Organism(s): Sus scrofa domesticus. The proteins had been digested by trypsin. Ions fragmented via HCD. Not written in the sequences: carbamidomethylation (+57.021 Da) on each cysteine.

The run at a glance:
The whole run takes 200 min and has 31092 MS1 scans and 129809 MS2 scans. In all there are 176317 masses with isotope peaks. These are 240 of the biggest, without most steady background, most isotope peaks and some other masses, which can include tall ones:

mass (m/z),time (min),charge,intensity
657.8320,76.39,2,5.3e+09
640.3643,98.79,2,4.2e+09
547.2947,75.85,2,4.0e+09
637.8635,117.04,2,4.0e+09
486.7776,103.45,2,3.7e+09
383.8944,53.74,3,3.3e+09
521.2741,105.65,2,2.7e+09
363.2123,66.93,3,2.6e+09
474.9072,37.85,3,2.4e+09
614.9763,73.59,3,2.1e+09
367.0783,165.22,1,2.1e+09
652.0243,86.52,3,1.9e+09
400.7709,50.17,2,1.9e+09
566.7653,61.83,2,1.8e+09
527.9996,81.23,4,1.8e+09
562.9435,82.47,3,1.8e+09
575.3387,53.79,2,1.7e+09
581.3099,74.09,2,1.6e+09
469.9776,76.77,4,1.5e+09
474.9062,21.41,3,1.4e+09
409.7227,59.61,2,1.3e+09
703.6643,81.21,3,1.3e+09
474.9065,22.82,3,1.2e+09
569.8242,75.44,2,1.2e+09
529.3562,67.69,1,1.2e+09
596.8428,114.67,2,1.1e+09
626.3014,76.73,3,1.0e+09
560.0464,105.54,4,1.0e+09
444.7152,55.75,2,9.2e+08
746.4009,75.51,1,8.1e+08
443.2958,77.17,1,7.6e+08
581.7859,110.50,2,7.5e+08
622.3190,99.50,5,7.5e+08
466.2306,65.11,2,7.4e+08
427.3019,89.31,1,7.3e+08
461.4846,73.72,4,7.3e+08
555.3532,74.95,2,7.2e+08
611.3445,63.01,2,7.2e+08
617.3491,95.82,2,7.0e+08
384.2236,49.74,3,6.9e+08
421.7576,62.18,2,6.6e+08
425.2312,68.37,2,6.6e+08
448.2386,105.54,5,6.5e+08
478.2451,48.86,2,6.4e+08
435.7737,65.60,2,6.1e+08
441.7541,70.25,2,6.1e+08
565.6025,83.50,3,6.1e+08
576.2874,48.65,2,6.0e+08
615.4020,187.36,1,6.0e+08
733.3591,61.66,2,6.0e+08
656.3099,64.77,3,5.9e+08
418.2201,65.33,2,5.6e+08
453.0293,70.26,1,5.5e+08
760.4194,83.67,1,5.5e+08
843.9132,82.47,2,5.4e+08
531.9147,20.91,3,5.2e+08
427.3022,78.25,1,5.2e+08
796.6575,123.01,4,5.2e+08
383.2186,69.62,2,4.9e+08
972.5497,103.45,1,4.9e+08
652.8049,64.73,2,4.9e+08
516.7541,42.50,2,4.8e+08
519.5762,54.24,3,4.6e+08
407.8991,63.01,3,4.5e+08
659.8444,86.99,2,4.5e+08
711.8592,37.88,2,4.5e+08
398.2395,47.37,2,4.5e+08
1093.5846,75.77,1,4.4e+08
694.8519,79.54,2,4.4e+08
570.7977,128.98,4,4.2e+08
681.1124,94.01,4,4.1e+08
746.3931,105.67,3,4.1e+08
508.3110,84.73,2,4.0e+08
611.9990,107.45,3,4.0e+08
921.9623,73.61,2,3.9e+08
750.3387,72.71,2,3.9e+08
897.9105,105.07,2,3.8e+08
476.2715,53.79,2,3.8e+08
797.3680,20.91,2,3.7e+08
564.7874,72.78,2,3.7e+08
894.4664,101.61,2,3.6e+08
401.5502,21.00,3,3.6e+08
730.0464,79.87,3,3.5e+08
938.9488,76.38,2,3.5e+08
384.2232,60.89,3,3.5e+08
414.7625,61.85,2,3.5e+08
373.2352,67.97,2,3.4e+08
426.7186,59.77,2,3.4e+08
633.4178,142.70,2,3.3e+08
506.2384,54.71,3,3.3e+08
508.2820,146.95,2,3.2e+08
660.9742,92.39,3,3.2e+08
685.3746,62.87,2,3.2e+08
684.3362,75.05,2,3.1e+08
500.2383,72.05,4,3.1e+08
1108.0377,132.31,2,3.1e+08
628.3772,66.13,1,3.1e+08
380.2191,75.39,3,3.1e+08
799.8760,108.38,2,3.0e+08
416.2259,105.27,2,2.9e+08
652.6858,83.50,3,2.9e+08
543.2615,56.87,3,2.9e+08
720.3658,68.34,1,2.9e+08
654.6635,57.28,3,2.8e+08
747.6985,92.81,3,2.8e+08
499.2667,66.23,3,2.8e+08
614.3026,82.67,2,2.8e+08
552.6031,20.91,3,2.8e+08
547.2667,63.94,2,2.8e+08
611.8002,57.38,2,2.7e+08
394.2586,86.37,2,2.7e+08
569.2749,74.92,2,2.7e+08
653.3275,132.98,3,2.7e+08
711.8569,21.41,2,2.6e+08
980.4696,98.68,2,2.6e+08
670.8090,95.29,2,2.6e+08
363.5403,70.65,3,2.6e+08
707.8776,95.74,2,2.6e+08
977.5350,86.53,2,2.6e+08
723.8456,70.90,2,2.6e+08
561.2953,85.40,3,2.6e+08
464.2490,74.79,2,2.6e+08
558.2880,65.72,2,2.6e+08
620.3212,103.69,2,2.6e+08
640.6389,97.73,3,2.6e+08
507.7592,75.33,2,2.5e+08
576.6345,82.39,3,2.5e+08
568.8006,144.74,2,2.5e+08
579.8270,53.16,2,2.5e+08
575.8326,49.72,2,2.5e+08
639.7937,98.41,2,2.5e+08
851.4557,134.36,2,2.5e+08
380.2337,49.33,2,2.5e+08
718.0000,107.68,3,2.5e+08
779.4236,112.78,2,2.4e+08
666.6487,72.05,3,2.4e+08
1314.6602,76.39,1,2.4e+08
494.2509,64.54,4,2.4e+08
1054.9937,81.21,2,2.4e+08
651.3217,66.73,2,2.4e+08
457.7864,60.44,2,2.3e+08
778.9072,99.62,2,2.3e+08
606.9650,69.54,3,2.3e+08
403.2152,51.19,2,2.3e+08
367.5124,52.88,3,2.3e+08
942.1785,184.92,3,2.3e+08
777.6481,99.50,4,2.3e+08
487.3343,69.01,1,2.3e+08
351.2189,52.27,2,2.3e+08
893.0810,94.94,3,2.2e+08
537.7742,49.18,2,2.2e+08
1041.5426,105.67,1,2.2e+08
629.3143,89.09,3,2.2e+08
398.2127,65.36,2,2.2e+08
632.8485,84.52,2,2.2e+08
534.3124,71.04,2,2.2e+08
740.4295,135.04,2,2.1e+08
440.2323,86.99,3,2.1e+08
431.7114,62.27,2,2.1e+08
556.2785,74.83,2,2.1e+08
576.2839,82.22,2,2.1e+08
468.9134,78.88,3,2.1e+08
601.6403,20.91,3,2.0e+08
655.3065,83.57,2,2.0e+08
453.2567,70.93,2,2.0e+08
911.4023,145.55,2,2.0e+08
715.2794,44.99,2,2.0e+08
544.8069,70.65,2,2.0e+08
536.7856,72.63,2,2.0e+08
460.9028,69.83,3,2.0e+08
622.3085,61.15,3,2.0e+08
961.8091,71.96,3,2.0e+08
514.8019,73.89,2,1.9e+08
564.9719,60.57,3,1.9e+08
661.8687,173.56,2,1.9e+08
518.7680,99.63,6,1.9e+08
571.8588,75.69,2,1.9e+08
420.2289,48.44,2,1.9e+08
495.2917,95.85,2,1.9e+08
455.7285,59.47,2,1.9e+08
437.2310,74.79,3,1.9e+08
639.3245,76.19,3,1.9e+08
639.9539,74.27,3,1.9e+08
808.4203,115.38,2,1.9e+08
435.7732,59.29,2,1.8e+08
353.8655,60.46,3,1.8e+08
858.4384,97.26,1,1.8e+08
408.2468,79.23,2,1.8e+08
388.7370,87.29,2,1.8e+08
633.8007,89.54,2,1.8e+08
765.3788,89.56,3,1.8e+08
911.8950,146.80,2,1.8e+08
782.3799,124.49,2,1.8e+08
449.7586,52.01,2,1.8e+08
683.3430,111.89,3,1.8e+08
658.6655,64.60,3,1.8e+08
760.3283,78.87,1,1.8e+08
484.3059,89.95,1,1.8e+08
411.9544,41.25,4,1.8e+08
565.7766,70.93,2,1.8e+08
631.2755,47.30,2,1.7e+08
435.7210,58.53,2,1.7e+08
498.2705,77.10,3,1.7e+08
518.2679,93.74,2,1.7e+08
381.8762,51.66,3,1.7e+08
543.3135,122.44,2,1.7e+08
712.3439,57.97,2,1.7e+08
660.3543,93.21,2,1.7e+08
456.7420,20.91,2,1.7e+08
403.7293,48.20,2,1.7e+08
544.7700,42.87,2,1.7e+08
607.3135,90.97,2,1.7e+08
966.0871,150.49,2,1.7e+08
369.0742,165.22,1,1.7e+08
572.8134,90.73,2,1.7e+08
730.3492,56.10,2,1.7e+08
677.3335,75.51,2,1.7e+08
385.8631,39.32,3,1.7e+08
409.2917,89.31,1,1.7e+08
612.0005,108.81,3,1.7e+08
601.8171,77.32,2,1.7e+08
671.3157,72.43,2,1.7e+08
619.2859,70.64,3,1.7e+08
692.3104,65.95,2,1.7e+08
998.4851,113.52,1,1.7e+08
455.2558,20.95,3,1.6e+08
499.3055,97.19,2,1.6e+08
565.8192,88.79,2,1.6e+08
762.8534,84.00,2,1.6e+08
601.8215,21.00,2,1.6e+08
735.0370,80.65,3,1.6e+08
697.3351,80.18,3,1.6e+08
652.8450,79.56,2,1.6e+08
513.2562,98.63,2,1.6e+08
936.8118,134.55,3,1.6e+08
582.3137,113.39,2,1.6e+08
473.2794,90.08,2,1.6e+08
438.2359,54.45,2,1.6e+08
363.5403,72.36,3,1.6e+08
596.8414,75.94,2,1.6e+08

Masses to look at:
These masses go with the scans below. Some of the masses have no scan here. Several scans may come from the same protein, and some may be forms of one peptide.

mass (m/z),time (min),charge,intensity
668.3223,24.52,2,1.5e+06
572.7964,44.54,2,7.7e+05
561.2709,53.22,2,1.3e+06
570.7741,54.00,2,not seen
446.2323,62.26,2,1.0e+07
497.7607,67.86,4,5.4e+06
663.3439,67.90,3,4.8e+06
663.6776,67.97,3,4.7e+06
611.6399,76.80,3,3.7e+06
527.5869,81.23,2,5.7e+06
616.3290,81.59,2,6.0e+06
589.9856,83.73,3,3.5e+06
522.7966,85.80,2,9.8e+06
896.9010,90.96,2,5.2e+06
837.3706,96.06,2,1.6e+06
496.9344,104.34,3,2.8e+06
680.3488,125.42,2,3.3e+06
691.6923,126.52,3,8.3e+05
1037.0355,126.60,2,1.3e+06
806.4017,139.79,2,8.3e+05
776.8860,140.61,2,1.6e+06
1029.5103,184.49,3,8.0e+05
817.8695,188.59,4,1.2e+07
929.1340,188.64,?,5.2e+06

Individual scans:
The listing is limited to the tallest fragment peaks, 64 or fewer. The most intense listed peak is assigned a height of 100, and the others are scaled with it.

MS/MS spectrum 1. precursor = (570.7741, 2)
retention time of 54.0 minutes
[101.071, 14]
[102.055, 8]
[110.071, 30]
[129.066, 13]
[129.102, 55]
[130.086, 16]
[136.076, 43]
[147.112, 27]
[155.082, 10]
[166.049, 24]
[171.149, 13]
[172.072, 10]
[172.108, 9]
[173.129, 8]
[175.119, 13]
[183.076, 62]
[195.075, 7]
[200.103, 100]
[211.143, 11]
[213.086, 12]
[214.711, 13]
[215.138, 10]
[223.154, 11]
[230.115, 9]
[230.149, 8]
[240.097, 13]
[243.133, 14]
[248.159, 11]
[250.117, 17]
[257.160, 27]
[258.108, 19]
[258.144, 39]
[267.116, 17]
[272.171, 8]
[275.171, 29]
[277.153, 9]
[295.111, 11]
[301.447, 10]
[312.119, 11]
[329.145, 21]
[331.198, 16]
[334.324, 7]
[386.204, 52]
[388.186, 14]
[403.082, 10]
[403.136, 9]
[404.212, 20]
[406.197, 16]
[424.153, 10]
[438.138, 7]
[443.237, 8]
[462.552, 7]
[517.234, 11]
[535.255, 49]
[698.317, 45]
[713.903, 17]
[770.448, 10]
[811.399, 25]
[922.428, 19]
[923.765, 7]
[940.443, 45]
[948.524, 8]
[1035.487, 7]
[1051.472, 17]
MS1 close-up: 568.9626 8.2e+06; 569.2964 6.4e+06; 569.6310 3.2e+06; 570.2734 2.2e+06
Suggested sequence: AQELYMEQK isolated at M+1
How sure: 99%
What each peak is:
m/z 101.071: imm(Q)
m/z 102.055: imm(E)
m/z 129.102: y1-H2O
m/z 130.086: y1-NH3
m/z 136.076: imm(Y)
m/z 147.112: y1
m/z 172.108: a2
m/z 183.076: b2-NH3
m/z 200.103: b2
m/z 215.138: int. EL-CO
m/z 230.115: int. QE-CO
m/z 240.097: int. QE-H2O
m/z 243.133: int. EL
m/z 257.160: y2-H2O
m/z 258.108: int. QE
m/z 258.144: y2-NH3
m/z 267.116: int. YM-CO
m/z 275.171: y2
m/z 277.153: int. LY
m/z 295.111: int. YM
m/z 312.119: b3-NH3
m/z 329.145: b3
m/z 386.204: y3-H2O
m/z 388.186: int. ELY-H2O
m/z 404.212: y3
m/z 406.197: int. ELY
m/z 424.153: int. YME
m/z 535.255: y4
m/z 698.317: y5
m/z 811.399: y6
m/z 922.428: y7-H2O
m/z 940.443: y7
m/z 1051.472: y8-NH3

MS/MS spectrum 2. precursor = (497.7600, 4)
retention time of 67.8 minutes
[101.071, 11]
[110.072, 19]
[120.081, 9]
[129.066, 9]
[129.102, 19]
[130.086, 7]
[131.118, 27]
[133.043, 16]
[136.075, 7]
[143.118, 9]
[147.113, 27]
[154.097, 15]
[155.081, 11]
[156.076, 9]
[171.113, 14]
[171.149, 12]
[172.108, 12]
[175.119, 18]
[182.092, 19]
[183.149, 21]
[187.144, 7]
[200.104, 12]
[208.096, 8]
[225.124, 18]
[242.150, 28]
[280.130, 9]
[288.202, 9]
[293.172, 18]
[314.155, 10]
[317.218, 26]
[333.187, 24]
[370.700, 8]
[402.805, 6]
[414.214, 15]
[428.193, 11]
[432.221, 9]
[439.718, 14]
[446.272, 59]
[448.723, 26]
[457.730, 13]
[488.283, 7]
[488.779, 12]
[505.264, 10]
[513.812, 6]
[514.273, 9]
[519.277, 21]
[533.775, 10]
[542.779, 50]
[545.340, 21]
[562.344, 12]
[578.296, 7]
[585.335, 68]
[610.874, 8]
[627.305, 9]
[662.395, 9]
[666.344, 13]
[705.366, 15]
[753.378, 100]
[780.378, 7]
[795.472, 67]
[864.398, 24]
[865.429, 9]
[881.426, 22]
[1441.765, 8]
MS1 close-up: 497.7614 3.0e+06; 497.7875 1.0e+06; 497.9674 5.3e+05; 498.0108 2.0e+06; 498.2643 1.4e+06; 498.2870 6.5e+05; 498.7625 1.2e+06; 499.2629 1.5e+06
Suggested sequence: RMTTHLSSLGAQCVIASR
How sure: 99%
What each peak is:
m/z 101.071: imm(Q)
m/z 110.072: imm(H)
m/z 133.043: imm(C(cam))
m/z 175.119: y1
m/z 242.150: int. LGA
m/z 314.155: b5(2+)
m/z 333.187: y3
m/z 370.700: b6(2+)
m/z 414.214: b7(2+)
m/z 446.272: y4
m/z 448.723: b8-H2O(2+)
m/z 457.730: b8(2+)
m/z 505.264: b9-H2O(2+)
m/z 514.273: b9(2+)
m/z 533.775: b10-H2O(2+)
m/z 542.779: b10(2+)
m/z 545.340: y5
m/z 578.296: b11(2+)
m/z 627.305: b5
m/z 705.366: y6

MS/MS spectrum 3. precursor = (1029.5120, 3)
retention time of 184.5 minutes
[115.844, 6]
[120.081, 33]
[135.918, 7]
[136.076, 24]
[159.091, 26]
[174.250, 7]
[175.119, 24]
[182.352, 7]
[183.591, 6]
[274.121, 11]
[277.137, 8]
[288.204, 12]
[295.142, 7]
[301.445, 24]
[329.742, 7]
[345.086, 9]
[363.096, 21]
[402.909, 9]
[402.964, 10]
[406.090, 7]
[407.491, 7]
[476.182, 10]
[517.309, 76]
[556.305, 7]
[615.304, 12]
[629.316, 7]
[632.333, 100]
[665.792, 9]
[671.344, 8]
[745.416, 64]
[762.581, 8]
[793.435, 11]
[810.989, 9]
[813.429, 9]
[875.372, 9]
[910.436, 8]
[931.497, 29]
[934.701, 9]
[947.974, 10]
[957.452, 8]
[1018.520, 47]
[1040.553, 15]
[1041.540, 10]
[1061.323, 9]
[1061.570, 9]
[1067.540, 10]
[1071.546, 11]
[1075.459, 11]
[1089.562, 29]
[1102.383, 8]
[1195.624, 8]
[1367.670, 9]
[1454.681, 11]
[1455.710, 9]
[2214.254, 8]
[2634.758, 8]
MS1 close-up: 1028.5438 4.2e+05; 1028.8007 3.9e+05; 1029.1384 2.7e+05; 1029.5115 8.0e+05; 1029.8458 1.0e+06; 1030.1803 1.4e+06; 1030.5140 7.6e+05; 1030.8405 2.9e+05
Suggested sequence: LGTVEELANLATFLCSDYASWIN(+0.98)GATIR
How sure: 90%
What each peak is:
m/z 120.081: imm(F)
m/z 136.076: imm(Y)
m/z 159.091: imm(W)
m/z 175.119: y1
m/z 274.121: int. LC
m/z 288.204: y2
m/z 345.086: int. CSD-H2O
m/z 363.096: int. CSD
m/z 476.182: int. LCSD
m/z 517.309: y5
m/z 615.304: y6-NH3
m/z 629.316: b6
m/z 632.333: y6
m/z 745.416: y7
m/z 813.429: b8
m/z 910.436: b9-NH3
m/z 931.497: y8
m/z 1018.520: y9
m/z 1040.553: b10
m/z 1071.546: y10-H2O
m/z 1089.562: y10
m/z 1195.624: b12-NH3
m/z 1367.670: y12
m/z 1454.681: y13

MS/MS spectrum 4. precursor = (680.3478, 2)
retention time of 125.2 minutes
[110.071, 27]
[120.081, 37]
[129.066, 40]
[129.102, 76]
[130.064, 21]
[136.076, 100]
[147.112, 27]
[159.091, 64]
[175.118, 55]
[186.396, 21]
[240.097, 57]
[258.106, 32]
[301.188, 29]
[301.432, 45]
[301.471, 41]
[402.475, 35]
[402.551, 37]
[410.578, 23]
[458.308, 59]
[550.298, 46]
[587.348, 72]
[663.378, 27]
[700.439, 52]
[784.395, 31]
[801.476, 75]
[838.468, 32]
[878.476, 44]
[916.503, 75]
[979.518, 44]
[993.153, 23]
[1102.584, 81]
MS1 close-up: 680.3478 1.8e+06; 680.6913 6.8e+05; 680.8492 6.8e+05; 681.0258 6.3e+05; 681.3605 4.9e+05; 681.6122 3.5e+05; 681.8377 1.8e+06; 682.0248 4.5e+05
Suggested sequence: EQWDTIEGLIR
How sure: 99%
What each peak is:
m/z 159.091: imm(W)
m/z 175.118: y1
m/z 240.097: b2-H2O
m/z 258.106: b2
m/z 458.308: y4
m/z 587.348: y5
m/z 700.439: y6
m/z 801.476: y7
m/z 916.503: y8
m/z 1102.584: y9

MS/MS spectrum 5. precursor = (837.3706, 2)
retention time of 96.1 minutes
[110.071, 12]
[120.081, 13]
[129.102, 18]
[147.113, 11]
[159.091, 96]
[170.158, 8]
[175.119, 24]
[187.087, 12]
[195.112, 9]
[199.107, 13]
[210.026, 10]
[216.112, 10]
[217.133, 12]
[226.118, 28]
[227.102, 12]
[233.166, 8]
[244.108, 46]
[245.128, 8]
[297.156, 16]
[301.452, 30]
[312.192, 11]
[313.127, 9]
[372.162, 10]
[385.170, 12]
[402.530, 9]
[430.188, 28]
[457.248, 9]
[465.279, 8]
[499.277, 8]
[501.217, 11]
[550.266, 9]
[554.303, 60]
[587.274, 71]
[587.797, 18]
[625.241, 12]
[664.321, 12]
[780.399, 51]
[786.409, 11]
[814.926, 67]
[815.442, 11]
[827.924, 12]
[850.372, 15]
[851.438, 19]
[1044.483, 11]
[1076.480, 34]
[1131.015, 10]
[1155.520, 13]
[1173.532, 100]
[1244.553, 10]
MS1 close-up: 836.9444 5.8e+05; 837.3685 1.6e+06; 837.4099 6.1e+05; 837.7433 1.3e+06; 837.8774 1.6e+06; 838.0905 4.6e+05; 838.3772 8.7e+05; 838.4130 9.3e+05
Suggested sequence: GWWAPPEGEDSVSEK
How sure: 90%
What each peak is:
m/z 129.102: y1-H2O
m/z 147.113: y1
m/z 159.091: imm(W)
m/z 195.112: int. PP
m/z 199.107: int. PE-CO
m/z 216.112: a2
m/z 227.102: int. PE
m/z 244.108: b2
m/z 430.188: b3
m/z 501.217: b4
m/z 587.274: y11(2+)
m/z 664.321: y6
m/z 850.372: y8
m/z 1076.480: y10
m/z 1155.520: y11-H2O
m/z 1173.532: y11
m/z 1244.553: y12

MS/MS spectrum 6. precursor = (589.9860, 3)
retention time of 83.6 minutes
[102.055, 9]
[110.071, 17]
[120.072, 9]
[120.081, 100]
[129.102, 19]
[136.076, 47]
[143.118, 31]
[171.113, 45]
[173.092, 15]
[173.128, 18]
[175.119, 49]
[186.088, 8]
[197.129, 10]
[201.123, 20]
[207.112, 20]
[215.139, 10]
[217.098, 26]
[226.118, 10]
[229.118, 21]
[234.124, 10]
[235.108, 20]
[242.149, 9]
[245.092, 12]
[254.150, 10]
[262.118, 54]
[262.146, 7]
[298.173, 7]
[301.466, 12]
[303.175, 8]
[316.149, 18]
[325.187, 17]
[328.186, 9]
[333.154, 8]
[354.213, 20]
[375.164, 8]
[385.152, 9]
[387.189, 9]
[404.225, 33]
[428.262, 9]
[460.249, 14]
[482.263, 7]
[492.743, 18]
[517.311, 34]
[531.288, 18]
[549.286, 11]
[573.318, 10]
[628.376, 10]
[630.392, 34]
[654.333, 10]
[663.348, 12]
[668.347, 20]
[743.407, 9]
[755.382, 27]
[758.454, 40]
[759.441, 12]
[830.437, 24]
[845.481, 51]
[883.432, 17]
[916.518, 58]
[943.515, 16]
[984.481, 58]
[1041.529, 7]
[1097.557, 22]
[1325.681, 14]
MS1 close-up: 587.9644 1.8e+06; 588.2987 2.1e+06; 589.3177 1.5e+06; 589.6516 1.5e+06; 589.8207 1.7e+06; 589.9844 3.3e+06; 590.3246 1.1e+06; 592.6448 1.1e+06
Suggested sequence: unidentified
Part of the spectrum fits: FNASQLITQR, charge 2, m/z 589.32; its peaks: y1 175.119, b2 262.118, y2 303.175, b3 333.154, y3 404.225, y4 517.311, y5 630.392, y6 758.454, y7 845.481, y8 916.518

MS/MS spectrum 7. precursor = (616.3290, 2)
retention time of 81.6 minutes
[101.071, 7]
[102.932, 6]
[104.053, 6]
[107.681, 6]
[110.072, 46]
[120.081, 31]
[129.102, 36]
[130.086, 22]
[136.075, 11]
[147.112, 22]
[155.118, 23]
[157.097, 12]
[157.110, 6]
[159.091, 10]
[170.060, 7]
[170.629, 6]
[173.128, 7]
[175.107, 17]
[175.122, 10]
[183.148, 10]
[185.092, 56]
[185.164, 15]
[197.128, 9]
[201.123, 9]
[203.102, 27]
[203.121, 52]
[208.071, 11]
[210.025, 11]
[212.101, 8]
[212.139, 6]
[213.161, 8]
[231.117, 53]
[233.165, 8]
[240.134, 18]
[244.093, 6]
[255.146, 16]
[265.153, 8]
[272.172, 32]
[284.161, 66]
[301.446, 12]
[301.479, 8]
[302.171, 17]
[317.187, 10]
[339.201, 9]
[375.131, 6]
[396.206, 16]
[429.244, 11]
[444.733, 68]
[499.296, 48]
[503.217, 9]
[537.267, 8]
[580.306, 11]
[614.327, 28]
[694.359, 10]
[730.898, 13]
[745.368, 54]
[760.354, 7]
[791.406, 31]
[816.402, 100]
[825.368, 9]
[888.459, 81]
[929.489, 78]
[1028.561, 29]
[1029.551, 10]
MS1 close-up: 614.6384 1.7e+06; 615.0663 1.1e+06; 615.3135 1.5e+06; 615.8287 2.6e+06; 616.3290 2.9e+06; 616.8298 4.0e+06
Suggested sequence: VMLPPNTFQGK
How sure: 95%
What each peak is:
m/z 101.071: imm(Q)
m/z 104.053: imm(M)
m/z 120.081: imm(F)
m/z 129.102: y1-H2O
m/z 130.086: y1-NH3
m/z 147.112: y1
m/z 203.121: a2
m/z 231.117: b2
m/z 396.206: y7(2+)
m/z 444.733: y8(2+)
m/z 580.306: y5
m/z 694.359: y6
m/z 791.406: y7
m/z 888.459: y8
Likely co-fragmented peptide: TTVLAMDQVPR, charge 2, m/z 615.83; its peaks: b2 203.102, y2 272.172, b3 302.171, y4 499.296, y5 614.327, y6 745.368, y7 816.402, y8 929.489, y9 1028.561

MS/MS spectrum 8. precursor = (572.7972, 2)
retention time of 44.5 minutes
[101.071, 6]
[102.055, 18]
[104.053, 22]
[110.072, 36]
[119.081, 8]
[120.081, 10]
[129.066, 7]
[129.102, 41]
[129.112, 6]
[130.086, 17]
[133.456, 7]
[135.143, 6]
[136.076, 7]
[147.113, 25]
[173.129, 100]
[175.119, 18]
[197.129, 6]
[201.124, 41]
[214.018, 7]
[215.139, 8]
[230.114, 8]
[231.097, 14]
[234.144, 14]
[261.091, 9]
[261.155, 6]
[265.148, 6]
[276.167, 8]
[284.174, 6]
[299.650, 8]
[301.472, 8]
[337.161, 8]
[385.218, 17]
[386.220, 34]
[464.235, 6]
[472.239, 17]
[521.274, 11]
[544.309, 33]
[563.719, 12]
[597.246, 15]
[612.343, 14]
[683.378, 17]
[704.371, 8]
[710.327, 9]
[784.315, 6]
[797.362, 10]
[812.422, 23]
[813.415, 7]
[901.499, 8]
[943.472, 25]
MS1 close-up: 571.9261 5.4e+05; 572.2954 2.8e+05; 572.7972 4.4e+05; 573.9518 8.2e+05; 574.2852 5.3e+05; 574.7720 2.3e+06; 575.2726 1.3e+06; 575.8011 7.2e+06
Suggested sequence: SLMEAHQLSK isolated at M+1
How sure: 99%
What each peak is:
m/z 101.071: imm(Q)
m/z 102.055: imm(E)
m/z 104.053: imm(M)
m/z 110.072: imm(H)
m/z 129.102: y1-H2O
m/z 130.086: y1-NH3
m/z 147.113: y1
m/z 173.129: a2
m/z 201.124: b2
m/z 234.144: y2
m/z 261.091: int. ME
m/z 337.161: int. AHQ
m/z 472.239: y8(2+)
m/z 612.343: y5
m/z 683.378: y6
m/z 797.362: b7
m/z 812.422: y7
m/z 943.472: y8

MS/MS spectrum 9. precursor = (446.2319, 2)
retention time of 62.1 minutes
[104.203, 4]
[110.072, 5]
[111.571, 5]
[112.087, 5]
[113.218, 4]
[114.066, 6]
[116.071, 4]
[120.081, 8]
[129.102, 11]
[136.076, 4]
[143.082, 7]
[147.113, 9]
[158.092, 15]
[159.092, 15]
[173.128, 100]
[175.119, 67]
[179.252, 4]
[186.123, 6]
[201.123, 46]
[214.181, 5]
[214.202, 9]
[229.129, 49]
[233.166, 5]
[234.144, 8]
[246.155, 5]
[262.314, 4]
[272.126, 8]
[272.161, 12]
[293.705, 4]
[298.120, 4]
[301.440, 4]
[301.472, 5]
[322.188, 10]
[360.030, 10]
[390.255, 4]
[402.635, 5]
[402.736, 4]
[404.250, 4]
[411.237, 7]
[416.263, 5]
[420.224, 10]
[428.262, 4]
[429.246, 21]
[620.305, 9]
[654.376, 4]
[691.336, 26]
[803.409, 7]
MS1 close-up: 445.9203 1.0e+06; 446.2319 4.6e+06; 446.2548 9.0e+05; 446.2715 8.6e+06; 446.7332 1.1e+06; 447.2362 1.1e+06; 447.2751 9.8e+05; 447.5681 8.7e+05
Suggested sequence: SLAAEWSK
How sure: 95%
What each peak is:
m/z 129.102: y1-H2O
m/z 143.082: int. AA
m/z 147.113: y1
m/z 159.092: imm(W)
m/z 173.128: a2
m/z 201.123: b2
m/z 234.144: y2
m/z 272.126: int. AAE
m/z 272.161: b3
m/z 420.224: y3
m/z 620.305: y5
m/z 691.336: y6

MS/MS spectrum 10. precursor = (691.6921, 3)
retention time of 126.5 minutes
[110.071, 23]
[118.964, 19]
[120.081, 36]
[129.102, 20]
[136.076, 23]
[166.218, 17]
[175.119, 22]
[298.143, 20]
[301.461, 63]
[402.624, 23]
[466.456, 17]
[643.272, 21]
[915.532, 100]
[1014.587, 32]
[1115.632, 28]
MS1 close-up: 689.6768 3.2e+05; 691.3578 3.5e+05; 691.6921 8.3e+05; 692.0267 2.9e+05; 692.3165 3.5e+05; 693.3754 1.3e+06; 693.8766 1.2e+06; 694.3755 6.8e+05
Suggested sequence: QSGGSPEASGVTVSDIQALIR isolated at M+1
How sure: 90%
What each peak is:
m/z 175.119: y1
m/z 643.272: b7
m/z 915.532: y8
m/z 1014.587: y9
m/z 1115.632: y10

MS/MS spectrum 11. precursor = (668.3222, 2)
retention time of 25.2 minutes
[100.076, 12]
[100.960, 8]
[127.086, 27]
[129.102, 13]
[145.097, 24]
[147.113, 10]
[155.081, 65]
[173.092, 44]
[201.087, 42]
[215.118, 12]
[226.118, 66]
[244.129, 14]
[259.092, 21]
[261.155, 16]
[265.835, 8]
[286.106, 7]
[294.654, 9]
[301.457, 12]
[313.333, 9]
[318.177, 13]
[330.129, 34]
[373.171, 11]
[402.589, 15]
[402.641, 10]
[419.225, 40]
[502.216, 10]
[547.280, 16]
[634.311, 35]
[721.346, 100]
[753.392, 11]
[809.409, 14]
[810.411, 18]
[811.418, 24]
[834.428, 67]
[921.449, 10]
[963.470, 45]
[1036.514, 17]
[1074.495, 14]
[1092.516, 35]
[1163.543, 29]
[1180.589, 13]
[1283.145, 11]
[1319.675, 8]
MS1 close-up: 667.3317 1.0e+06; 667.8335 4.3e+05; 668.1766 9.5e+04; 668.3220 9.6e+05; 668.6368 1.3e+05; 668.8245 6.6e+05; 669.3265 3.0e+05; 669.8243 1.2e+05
Suggested sequence: ATAEEISSQTGNK
How sure: 99%
What each peak is:
m/z 129.102: y1-H2O
m/z 145.097: a2
m/z 147.113: y1
m/z 155.081: b2-H2O
m/z 173.092: b2
m/z 201.087: int. AE
m/z 226.118: b3-H2O
m/z 244.129: b3
m/z 259.092: int. EE
m/z 261.155: y2
m/z 318.177: y3
m/z 330.129: int. AEE
m/z 373.171: b4
m/z 419.225: y4
m/z 502.216: b5
m/z 547.280: y5
m/z 634.311: y6
m/z 721.346: y7
m/z 834.428: y8
m/z 963.470: y9
m/z 1074.495: y10-H2O
m/z 1092.516: y10
m/z 1163.543: y11

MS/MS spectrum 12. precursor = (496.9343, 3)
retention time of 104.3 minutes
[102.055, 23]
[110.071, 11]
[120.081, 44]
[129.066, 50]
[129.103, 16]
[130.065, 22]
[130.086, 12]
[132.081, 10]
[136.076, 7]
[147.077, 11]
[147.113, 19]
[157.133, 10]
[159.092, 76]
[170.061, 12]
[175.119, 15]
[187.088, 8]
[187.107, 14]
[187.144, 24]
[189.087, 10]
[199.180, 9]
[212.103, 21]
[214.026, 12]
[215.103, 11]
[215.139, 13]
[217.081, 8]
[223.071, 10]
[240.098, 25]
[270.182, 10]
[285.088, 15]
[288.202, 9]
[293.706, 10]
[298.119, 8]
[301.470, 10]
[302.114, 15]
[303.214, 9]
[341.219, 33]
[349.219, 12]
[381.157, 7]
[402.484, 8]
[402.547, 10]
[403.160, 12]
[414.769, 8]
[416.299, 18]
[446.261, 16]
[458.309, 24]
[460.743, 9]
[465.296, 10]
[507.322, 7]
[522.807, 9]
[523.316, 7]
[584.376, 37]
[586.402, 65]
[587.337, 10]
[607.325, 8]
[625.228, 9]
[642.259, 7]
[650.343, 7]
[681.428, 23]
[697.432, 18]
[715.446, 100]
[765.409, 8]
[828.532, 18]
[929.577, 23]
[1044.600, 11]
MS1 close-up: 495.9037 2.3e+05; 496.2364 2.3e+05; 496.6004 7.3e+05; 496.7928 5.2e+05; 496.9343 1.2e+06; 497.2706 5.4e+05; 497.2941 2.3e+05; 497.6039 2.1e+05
Suggested sequence: EQWDTIEGLIRK isolated at M+1
How sure: 99%
What each peak is:
m/z 102.055: a1
m/z 129.103: y1-H2O
m/z 130.086: y1-NH3
m/z 147.113: y1
m/z 159.092: imm(W)
m/z 187.144: int. TI-CO
m/z 189.087: int. DT-CO
m/z 215.139: int. TI
m/z 217.081: int. DT
m/z 240.098: b2-H2O
m/z 293.706: y5(2+)
m/z 302.114: int. WD
m/z 303.214: y2
m/z 349.219: y6-H2O(2+)
m/z 403.160: int. WDT
m/z 414.769: y7(2+)
m/z 416.299: y3
m/z 465.296: y8(2+)
m/z 522.807: y9(2+)
m/z 586.402: y5
m/z 607.325: y10-NH3(2+)
m/z 642.259: b5-H2O
m/z 697.432: y6-H2O
m/z 715.446: y6
m/z 828.532: y7
m/z 929.577: y8
m/z 1044.600: y9

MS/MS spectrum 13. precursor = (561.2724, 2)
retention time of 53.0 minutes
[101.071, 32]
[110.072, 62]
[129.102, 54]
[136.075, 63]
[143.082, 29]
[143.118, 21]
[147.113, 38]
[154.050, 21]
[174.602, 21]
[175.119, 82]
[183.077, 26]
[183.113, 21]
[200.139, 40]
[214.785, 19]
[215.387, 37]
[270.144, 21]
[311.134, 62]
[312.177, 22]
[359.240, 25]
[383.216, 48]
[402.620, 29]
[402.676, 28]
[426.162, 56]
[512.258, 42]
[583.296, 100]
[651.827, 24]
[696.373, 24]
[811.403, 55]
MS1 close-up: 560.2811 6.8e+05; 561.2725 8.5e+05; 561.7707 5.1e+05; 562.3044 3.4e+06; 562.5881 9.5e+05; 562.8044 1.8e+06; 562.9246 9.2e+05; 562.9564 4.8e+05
Suggested sequence: (-17.03)-QAQDLAEAHR
How sure: 99%
What each peak is:
m/z 101.071: imm(Q)
m/z 110.072: imm(H)
m/z 175.119: y1
m/z 183.077: b2
m/z 311.134: b3
m/z 312.177: y2
m/z 383.216: y3
m/z 426.162: b4
m/z 512.258: y4
m/z 583.296: y5
m/z 696.373: y6
m/z 811.403: y7

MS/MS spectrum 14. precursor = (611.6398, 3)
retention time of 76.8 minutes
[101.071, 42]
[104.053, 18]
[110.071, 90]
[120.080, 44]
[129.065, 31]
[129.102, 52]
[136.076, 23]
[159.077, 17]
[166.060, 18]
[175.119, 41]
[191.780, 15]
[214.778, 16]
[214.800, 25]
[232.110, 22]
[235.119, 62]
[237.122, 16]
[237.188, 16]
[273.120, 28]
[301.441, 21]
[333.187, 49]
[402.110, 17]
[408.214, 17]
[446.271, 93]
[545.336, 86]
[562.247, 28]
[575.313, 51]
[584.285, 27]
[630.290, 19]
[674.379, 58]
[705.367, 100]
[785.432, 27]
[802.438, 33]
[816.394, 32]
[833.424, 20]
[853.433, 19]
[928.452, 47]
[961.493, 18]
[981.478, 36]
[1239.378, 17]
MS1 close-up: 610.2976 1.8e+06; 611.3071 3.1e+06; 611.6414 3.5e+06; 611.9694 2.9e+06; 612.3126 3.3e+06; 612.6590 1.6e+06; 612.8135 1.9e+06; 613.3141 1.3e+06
Suggested sequence: MTTHLSSLGAQCVIASR isolated at M+1
How sure: 99%
What each peak is:
m/z 101.071: imm(Q)
m/z 104.053: imm(M)
m/z 110.071: imm(H)
m/z 129.065: int. GA
m/z 159.077: int. AS
m/z 175.119: y1
m/z 333.187: y3
m/z 408.214: y7-H2O(2+)
m/z 446.271: y4
m/z 545.336: y5
m/z 584.285: b5
m/z 705.367: y6
m/z 816.394: y7-NH3
m/z 833.424: y7
m/z 853.433: b8-H2O
m/z 928.452: b9
m/z 961.493: y9
m/z 981.478: b10-H2O

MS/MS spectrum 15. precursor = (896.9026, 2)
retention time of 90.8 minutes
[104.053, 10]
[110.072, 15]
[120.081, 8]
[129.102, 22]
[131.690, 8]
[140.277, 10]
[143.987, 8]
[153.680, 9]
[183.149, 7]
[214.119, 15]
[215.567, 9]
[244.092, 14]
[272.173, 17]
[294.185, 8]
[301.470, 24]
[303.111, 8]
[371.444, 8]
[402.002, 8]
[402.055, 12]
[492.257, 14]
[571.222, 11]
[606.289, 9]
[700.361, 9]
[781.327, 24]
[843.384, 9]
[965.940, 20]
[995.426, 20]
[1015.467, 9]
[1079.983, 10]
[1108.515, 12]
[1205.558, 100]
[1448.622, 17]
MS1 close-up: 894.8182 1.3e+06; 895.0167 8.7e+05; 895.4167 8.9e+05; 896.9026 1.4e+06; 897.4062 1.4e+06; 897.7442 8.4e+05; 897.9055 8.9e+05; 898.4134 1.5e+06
Suggested sequence: GVGMNEPLVDCEGYPR
How sure: 99%
What each peak is:
m/z 104.053: imm(M)
m/z 129.102: a2
m/z 214.119: b3
m/z 244.092: int. NE
m/z 272.173: y2
m/z 303.111: int. GMN
m/z 492.257: y4
m/z 571.222: b6-NH3
m/z 781.327: y6
m/z 995.426: y8
m/z 1108.515: y9
m/z 1205.558: y10
m/z 1448.622: y12

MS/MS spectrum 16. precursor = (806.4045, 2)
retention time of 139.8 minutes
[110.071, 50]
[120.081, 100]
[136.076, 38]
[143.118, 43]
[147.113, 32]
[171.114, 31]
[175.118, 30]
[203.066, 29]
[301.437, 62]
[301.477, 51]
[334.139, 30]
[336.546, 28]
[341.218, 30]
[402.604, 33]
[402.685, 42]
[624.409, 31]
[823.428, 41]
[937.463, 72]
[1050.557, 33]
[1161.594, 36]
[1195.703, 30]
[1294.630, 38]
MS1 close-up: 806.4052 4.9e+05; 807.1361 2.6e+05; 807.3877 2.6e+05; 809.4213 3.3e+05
Suggested sequence: VAFDEINSFLTEAR
How sure: 90%
What each peak is:
m/z 120.081: imm(F)
m/z 143.118: a2
m/z 171.114: b2
m/z 175.118: y1
m/z 334.139: int. AFD
m/z 823.428: y7
m/z 937.463: y8
m/z 1050.557: y9
m/z 1161.594: y10-H2O
m/z 1294.630: y11

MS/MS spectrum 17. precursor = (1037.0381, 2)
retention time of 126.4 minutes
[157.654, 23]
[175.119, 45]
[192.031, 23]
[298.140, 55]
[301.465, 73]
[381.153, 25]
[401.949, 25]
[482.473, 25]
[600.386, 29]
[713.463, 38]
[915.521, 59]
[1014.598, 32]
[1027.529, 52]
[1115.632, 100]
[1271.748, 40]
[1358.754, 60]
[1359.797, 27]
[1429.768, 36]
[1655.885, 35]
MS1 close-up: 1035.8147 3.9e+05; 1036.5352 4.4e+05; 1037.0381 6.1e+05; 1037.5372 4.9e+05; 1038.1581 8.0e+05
Suggested sequence: QSGGSPEASGVTVSDIQALIR isolated at M+1
How sure: 90%
What each peak is:
m/z 175.119: y1
m/z 298.140: int. PEA
m/z 600.386: y5
m/z 713.463: y6
m/z 915.521: y8
m/z 1014.598: y9
m/z 1027.529: prec-H2O(2+)
m/z 1115.632: y10
m/z 1271.748: y12
m/z 1358.754: y13
m/z 1429.768: y14
m/z 1655.885: y16

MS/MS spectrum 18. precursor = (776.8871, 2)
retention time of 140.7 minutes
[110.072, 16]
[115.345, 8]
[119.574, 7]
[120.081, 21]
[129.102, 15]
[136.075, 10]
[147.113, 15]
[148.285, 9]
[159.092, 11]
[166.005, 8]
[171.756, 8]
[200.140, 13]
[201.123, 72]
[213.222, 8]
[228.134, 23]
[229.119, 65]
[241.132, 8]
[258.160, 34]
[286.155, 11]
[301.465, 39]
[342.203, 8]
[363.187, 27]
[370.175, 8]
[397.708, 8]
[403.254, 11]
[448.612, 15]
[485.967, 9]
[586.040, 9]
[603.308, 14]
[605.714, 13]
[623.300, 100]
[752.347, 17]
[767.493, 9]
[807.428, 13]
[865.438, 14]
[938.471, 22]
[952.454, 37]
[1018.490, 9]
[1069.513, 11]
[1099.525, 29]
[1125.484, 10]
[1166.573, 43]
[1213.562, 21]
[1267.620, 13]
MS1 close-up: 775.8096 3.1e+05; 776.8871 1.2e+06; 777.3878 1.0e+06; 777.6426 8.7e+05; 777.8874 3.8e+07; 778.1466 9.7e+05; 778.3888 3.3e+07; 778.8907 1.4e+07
Suggested sequence: WVTPMMGELYGLR
How sure: 90%
What each peak is:
m/z 136.075: imm(Y)
m/z 159.092: imm(W)
m/z 258.160: a2
m/z 286.155: b2
m/z 807.428: y7
m/z 938.471: y8
m/z 1069.513: y9
m/z 1166.573: y10
m/z 1267.620: y11

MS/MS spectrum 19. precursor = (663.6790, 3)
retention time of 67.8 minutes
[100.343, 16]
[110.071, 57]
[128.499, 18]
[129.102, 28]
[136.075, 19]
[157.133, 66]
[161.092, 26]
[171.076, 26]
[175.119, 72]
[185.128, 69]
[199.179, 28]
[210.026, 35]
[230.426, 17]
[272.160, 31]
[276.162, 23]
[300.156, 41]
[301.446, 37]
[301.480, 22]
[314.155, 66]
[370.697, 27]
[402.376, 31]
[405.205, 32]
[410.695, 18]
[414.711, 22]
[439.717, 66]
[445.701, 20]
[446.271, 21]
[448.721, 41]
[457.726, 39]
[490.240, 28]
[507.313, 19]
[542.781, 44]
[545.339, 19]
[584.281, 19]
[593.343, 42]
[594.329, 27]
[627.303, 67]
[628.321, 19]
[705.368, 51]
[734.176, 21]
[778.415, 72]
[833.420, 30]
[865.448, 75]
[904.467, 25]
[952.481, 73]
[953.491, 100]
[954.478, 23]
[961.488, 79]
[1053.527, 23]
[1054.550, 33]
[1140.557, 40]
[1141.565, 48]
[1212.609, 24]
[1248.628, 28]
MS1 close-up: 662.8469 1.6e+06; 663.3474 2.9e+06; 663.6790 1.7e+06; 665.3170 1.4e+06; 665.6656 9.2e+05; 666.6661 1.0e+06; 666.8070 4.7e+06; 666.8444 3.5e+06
Suggested sequence: RMTTHLSSLGAQCVIASR isolated at M+1
How sure: 99%
What each peak is:
m/z 110.071: imm(H)
m/z 175.119: y1
m/z 272.160: int. IAS
m/z 314.155: b5(2+)
m/z 370.697: b6(2+)
m/z 405.205: b7-H2O(2+)
m/z 446.271: y4
m/z 448.721: b8-H2O(2+)
m/z 457.726: b8(2+)
m/z 490.240: b4
m/z 542.781: b10(2+)
m/z 545.339: y5
m/z 627.303: b5
m/z 705.368: y6
m/z 833.420: y7
m/z 904.467: y8
m/z 961.488: y9
m/z 1248.628: y12

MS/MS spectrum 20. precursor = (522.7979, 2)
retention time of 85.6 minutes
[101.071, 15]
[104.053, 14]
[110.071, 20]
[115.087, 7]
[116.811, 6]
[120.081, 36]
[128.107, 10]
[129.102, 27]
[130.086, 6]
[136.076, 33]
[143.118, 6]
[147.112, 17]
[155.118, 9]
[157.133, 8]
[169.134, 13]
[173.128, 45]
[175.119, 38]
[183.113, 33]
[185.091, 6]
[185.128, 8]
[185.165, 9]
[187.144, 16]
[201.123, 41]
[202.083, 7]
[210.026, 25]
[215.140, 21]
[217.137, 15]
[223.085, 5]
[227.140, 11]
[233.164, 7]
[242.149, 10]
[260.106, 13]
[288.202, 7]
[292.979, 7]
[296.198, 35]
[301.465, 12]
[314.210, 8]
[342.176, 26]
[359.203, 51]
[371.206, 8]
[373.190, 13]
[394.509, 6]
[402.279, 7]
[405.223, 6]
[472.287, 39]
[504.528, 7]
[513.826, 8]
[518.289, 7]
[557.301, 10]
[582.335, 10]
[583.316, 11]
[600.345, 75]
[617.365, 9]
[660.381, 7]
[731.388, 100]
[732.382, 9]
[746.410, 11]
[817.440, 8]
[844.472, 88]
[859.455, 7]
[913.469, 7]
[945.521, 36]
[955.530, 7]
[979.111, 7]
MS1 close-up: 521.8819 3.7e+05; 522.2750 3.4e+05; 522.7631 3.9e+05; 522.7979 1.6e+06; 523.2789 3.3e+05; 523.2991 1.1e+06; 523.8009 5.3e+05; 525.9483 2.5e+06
Suggested sequence: VTLMQLPSR
How sure: 99%
What each peak is:
m/z 101.071: imm(Q)
m/z 104.053: imm(M)
m/z 173.128: a2
m/z 175.119: y1
m/z 183.113: b2-H2O
m/z 185.091: int. PS
m/z 187.144: int. TL-CO
m/z 201.123: b2
m/z 215.140: int. TL
m/z 242.149: int. QL
m/z 260.106: int. MQ
m/z 296.198: b3-H2O
m/z 314.210: b3
m/z 342.176: y3-NH3
m/z 359.203: y3
m/z 373.190: int. LMQ
m/z 472.287: y4
m/z 582.335: y5-H2O
m/z 583.316: y5-NH3
m/z 600.345: y5
m/z 731.388: y6
m/z 844.472: y7
m/z 945.521: y8

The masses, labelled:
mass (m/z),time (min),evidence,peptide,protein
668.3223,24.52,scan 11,ATAEEISSQTGNK,DECR1
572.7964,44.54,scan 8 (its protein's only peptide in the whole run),SLMEAHQLSK isolated at M+1,GDP-fucose protein O-fucosyltransferase 2 (A0A8D0SVL0) (rests on one peptide)
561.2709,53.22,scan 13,(-17.03)-QAQDLAEAHR,PSMD9
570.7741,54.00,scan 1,AQELYMEQK isolated at M+1,EIF3B
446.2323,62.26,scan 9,SLAAEWSK,DECR1
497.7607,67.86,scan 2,RMTTHLSSLGAQCVIASR,DECR1
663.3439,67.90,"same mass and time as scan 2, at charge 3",RMTTHLSSLGAQCVIASR,DECR1
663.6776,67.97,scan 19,RMTTHLSSLGAQCVIASR isolated at M+1,DECR1
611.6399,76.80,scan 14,MTTHLSSLGAQCVIASR isolated at M+1,DECR1
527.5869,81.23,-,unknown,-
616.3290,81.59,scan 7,VMLPPNTFQGK,DECR1
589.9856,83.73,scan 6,unknown,-
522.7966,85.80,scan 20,VTLMQLPSR,EIF3B
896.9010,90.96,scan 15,GVGMNEPLVDCEGYPR,PSMD9
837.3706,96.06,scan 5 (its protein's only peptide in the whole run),GWWAPPEGEDSVSEK,HIG1 domain-containing protein (A0A8D0XMA4) (rests on one peptide)
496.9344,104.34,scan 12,EQWDTIEGLIRK isolated at M+1,DECR1
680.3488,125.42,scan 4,EQWDTIEGLIR,DECR1
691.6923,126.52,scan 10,QSGGSPEASGVTVSDIQALIR isolated at M+1,PSMD9
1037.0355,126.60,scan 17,QSGGSPEASGVTVSDIQALIR isolated at M+1,PSMD9
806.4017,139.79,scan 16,VAFDEINSFLTEAR,Nesprin-1 (A0A480VIL0)
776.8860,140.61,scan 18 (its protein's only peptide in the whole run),WVTPMMGELYGLR,NADH dehydrogenase [ubiquinone] 1 alpha subcomplex subunit 13 (A0A4X1U4M8) (rests on one peptide)
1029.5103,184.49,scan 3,LGTVEELANLATFLCSDYASWIN(+0.98)GATIR,DECR1
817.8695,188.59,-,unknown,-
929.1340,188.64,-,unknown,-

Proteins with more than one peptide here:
- Scans 1 and 20: 2 peptides of Eukaryotic translation initiation factor 3 subunit B (EIF3B, A0A8D0XX04). These scans cover residues 463-471 and 734-742 of its 802 residues.
- Scans 2, 3, 4, 7, 9, 11, 12, 14 and 19: 8 peptides of 2,4-dienoyl-CoA reductase [(3E)-enoyl-CoA-producing], mitochondrial (DECR1, A0A4X1UDE2). These scans cover residues 74-84, 98-115, 122-134, 247-254, 295-322 and 344-355 of its 359 residues.
- Scans 10, 13, 15 and 17: 3 peptides of 26S proteasome non-ATPase regulatory subunit 9 (PSMD9, A0A4X1UAE8). These scans cover residues 8-28, 49-64 and 108-117 of its 223 residues.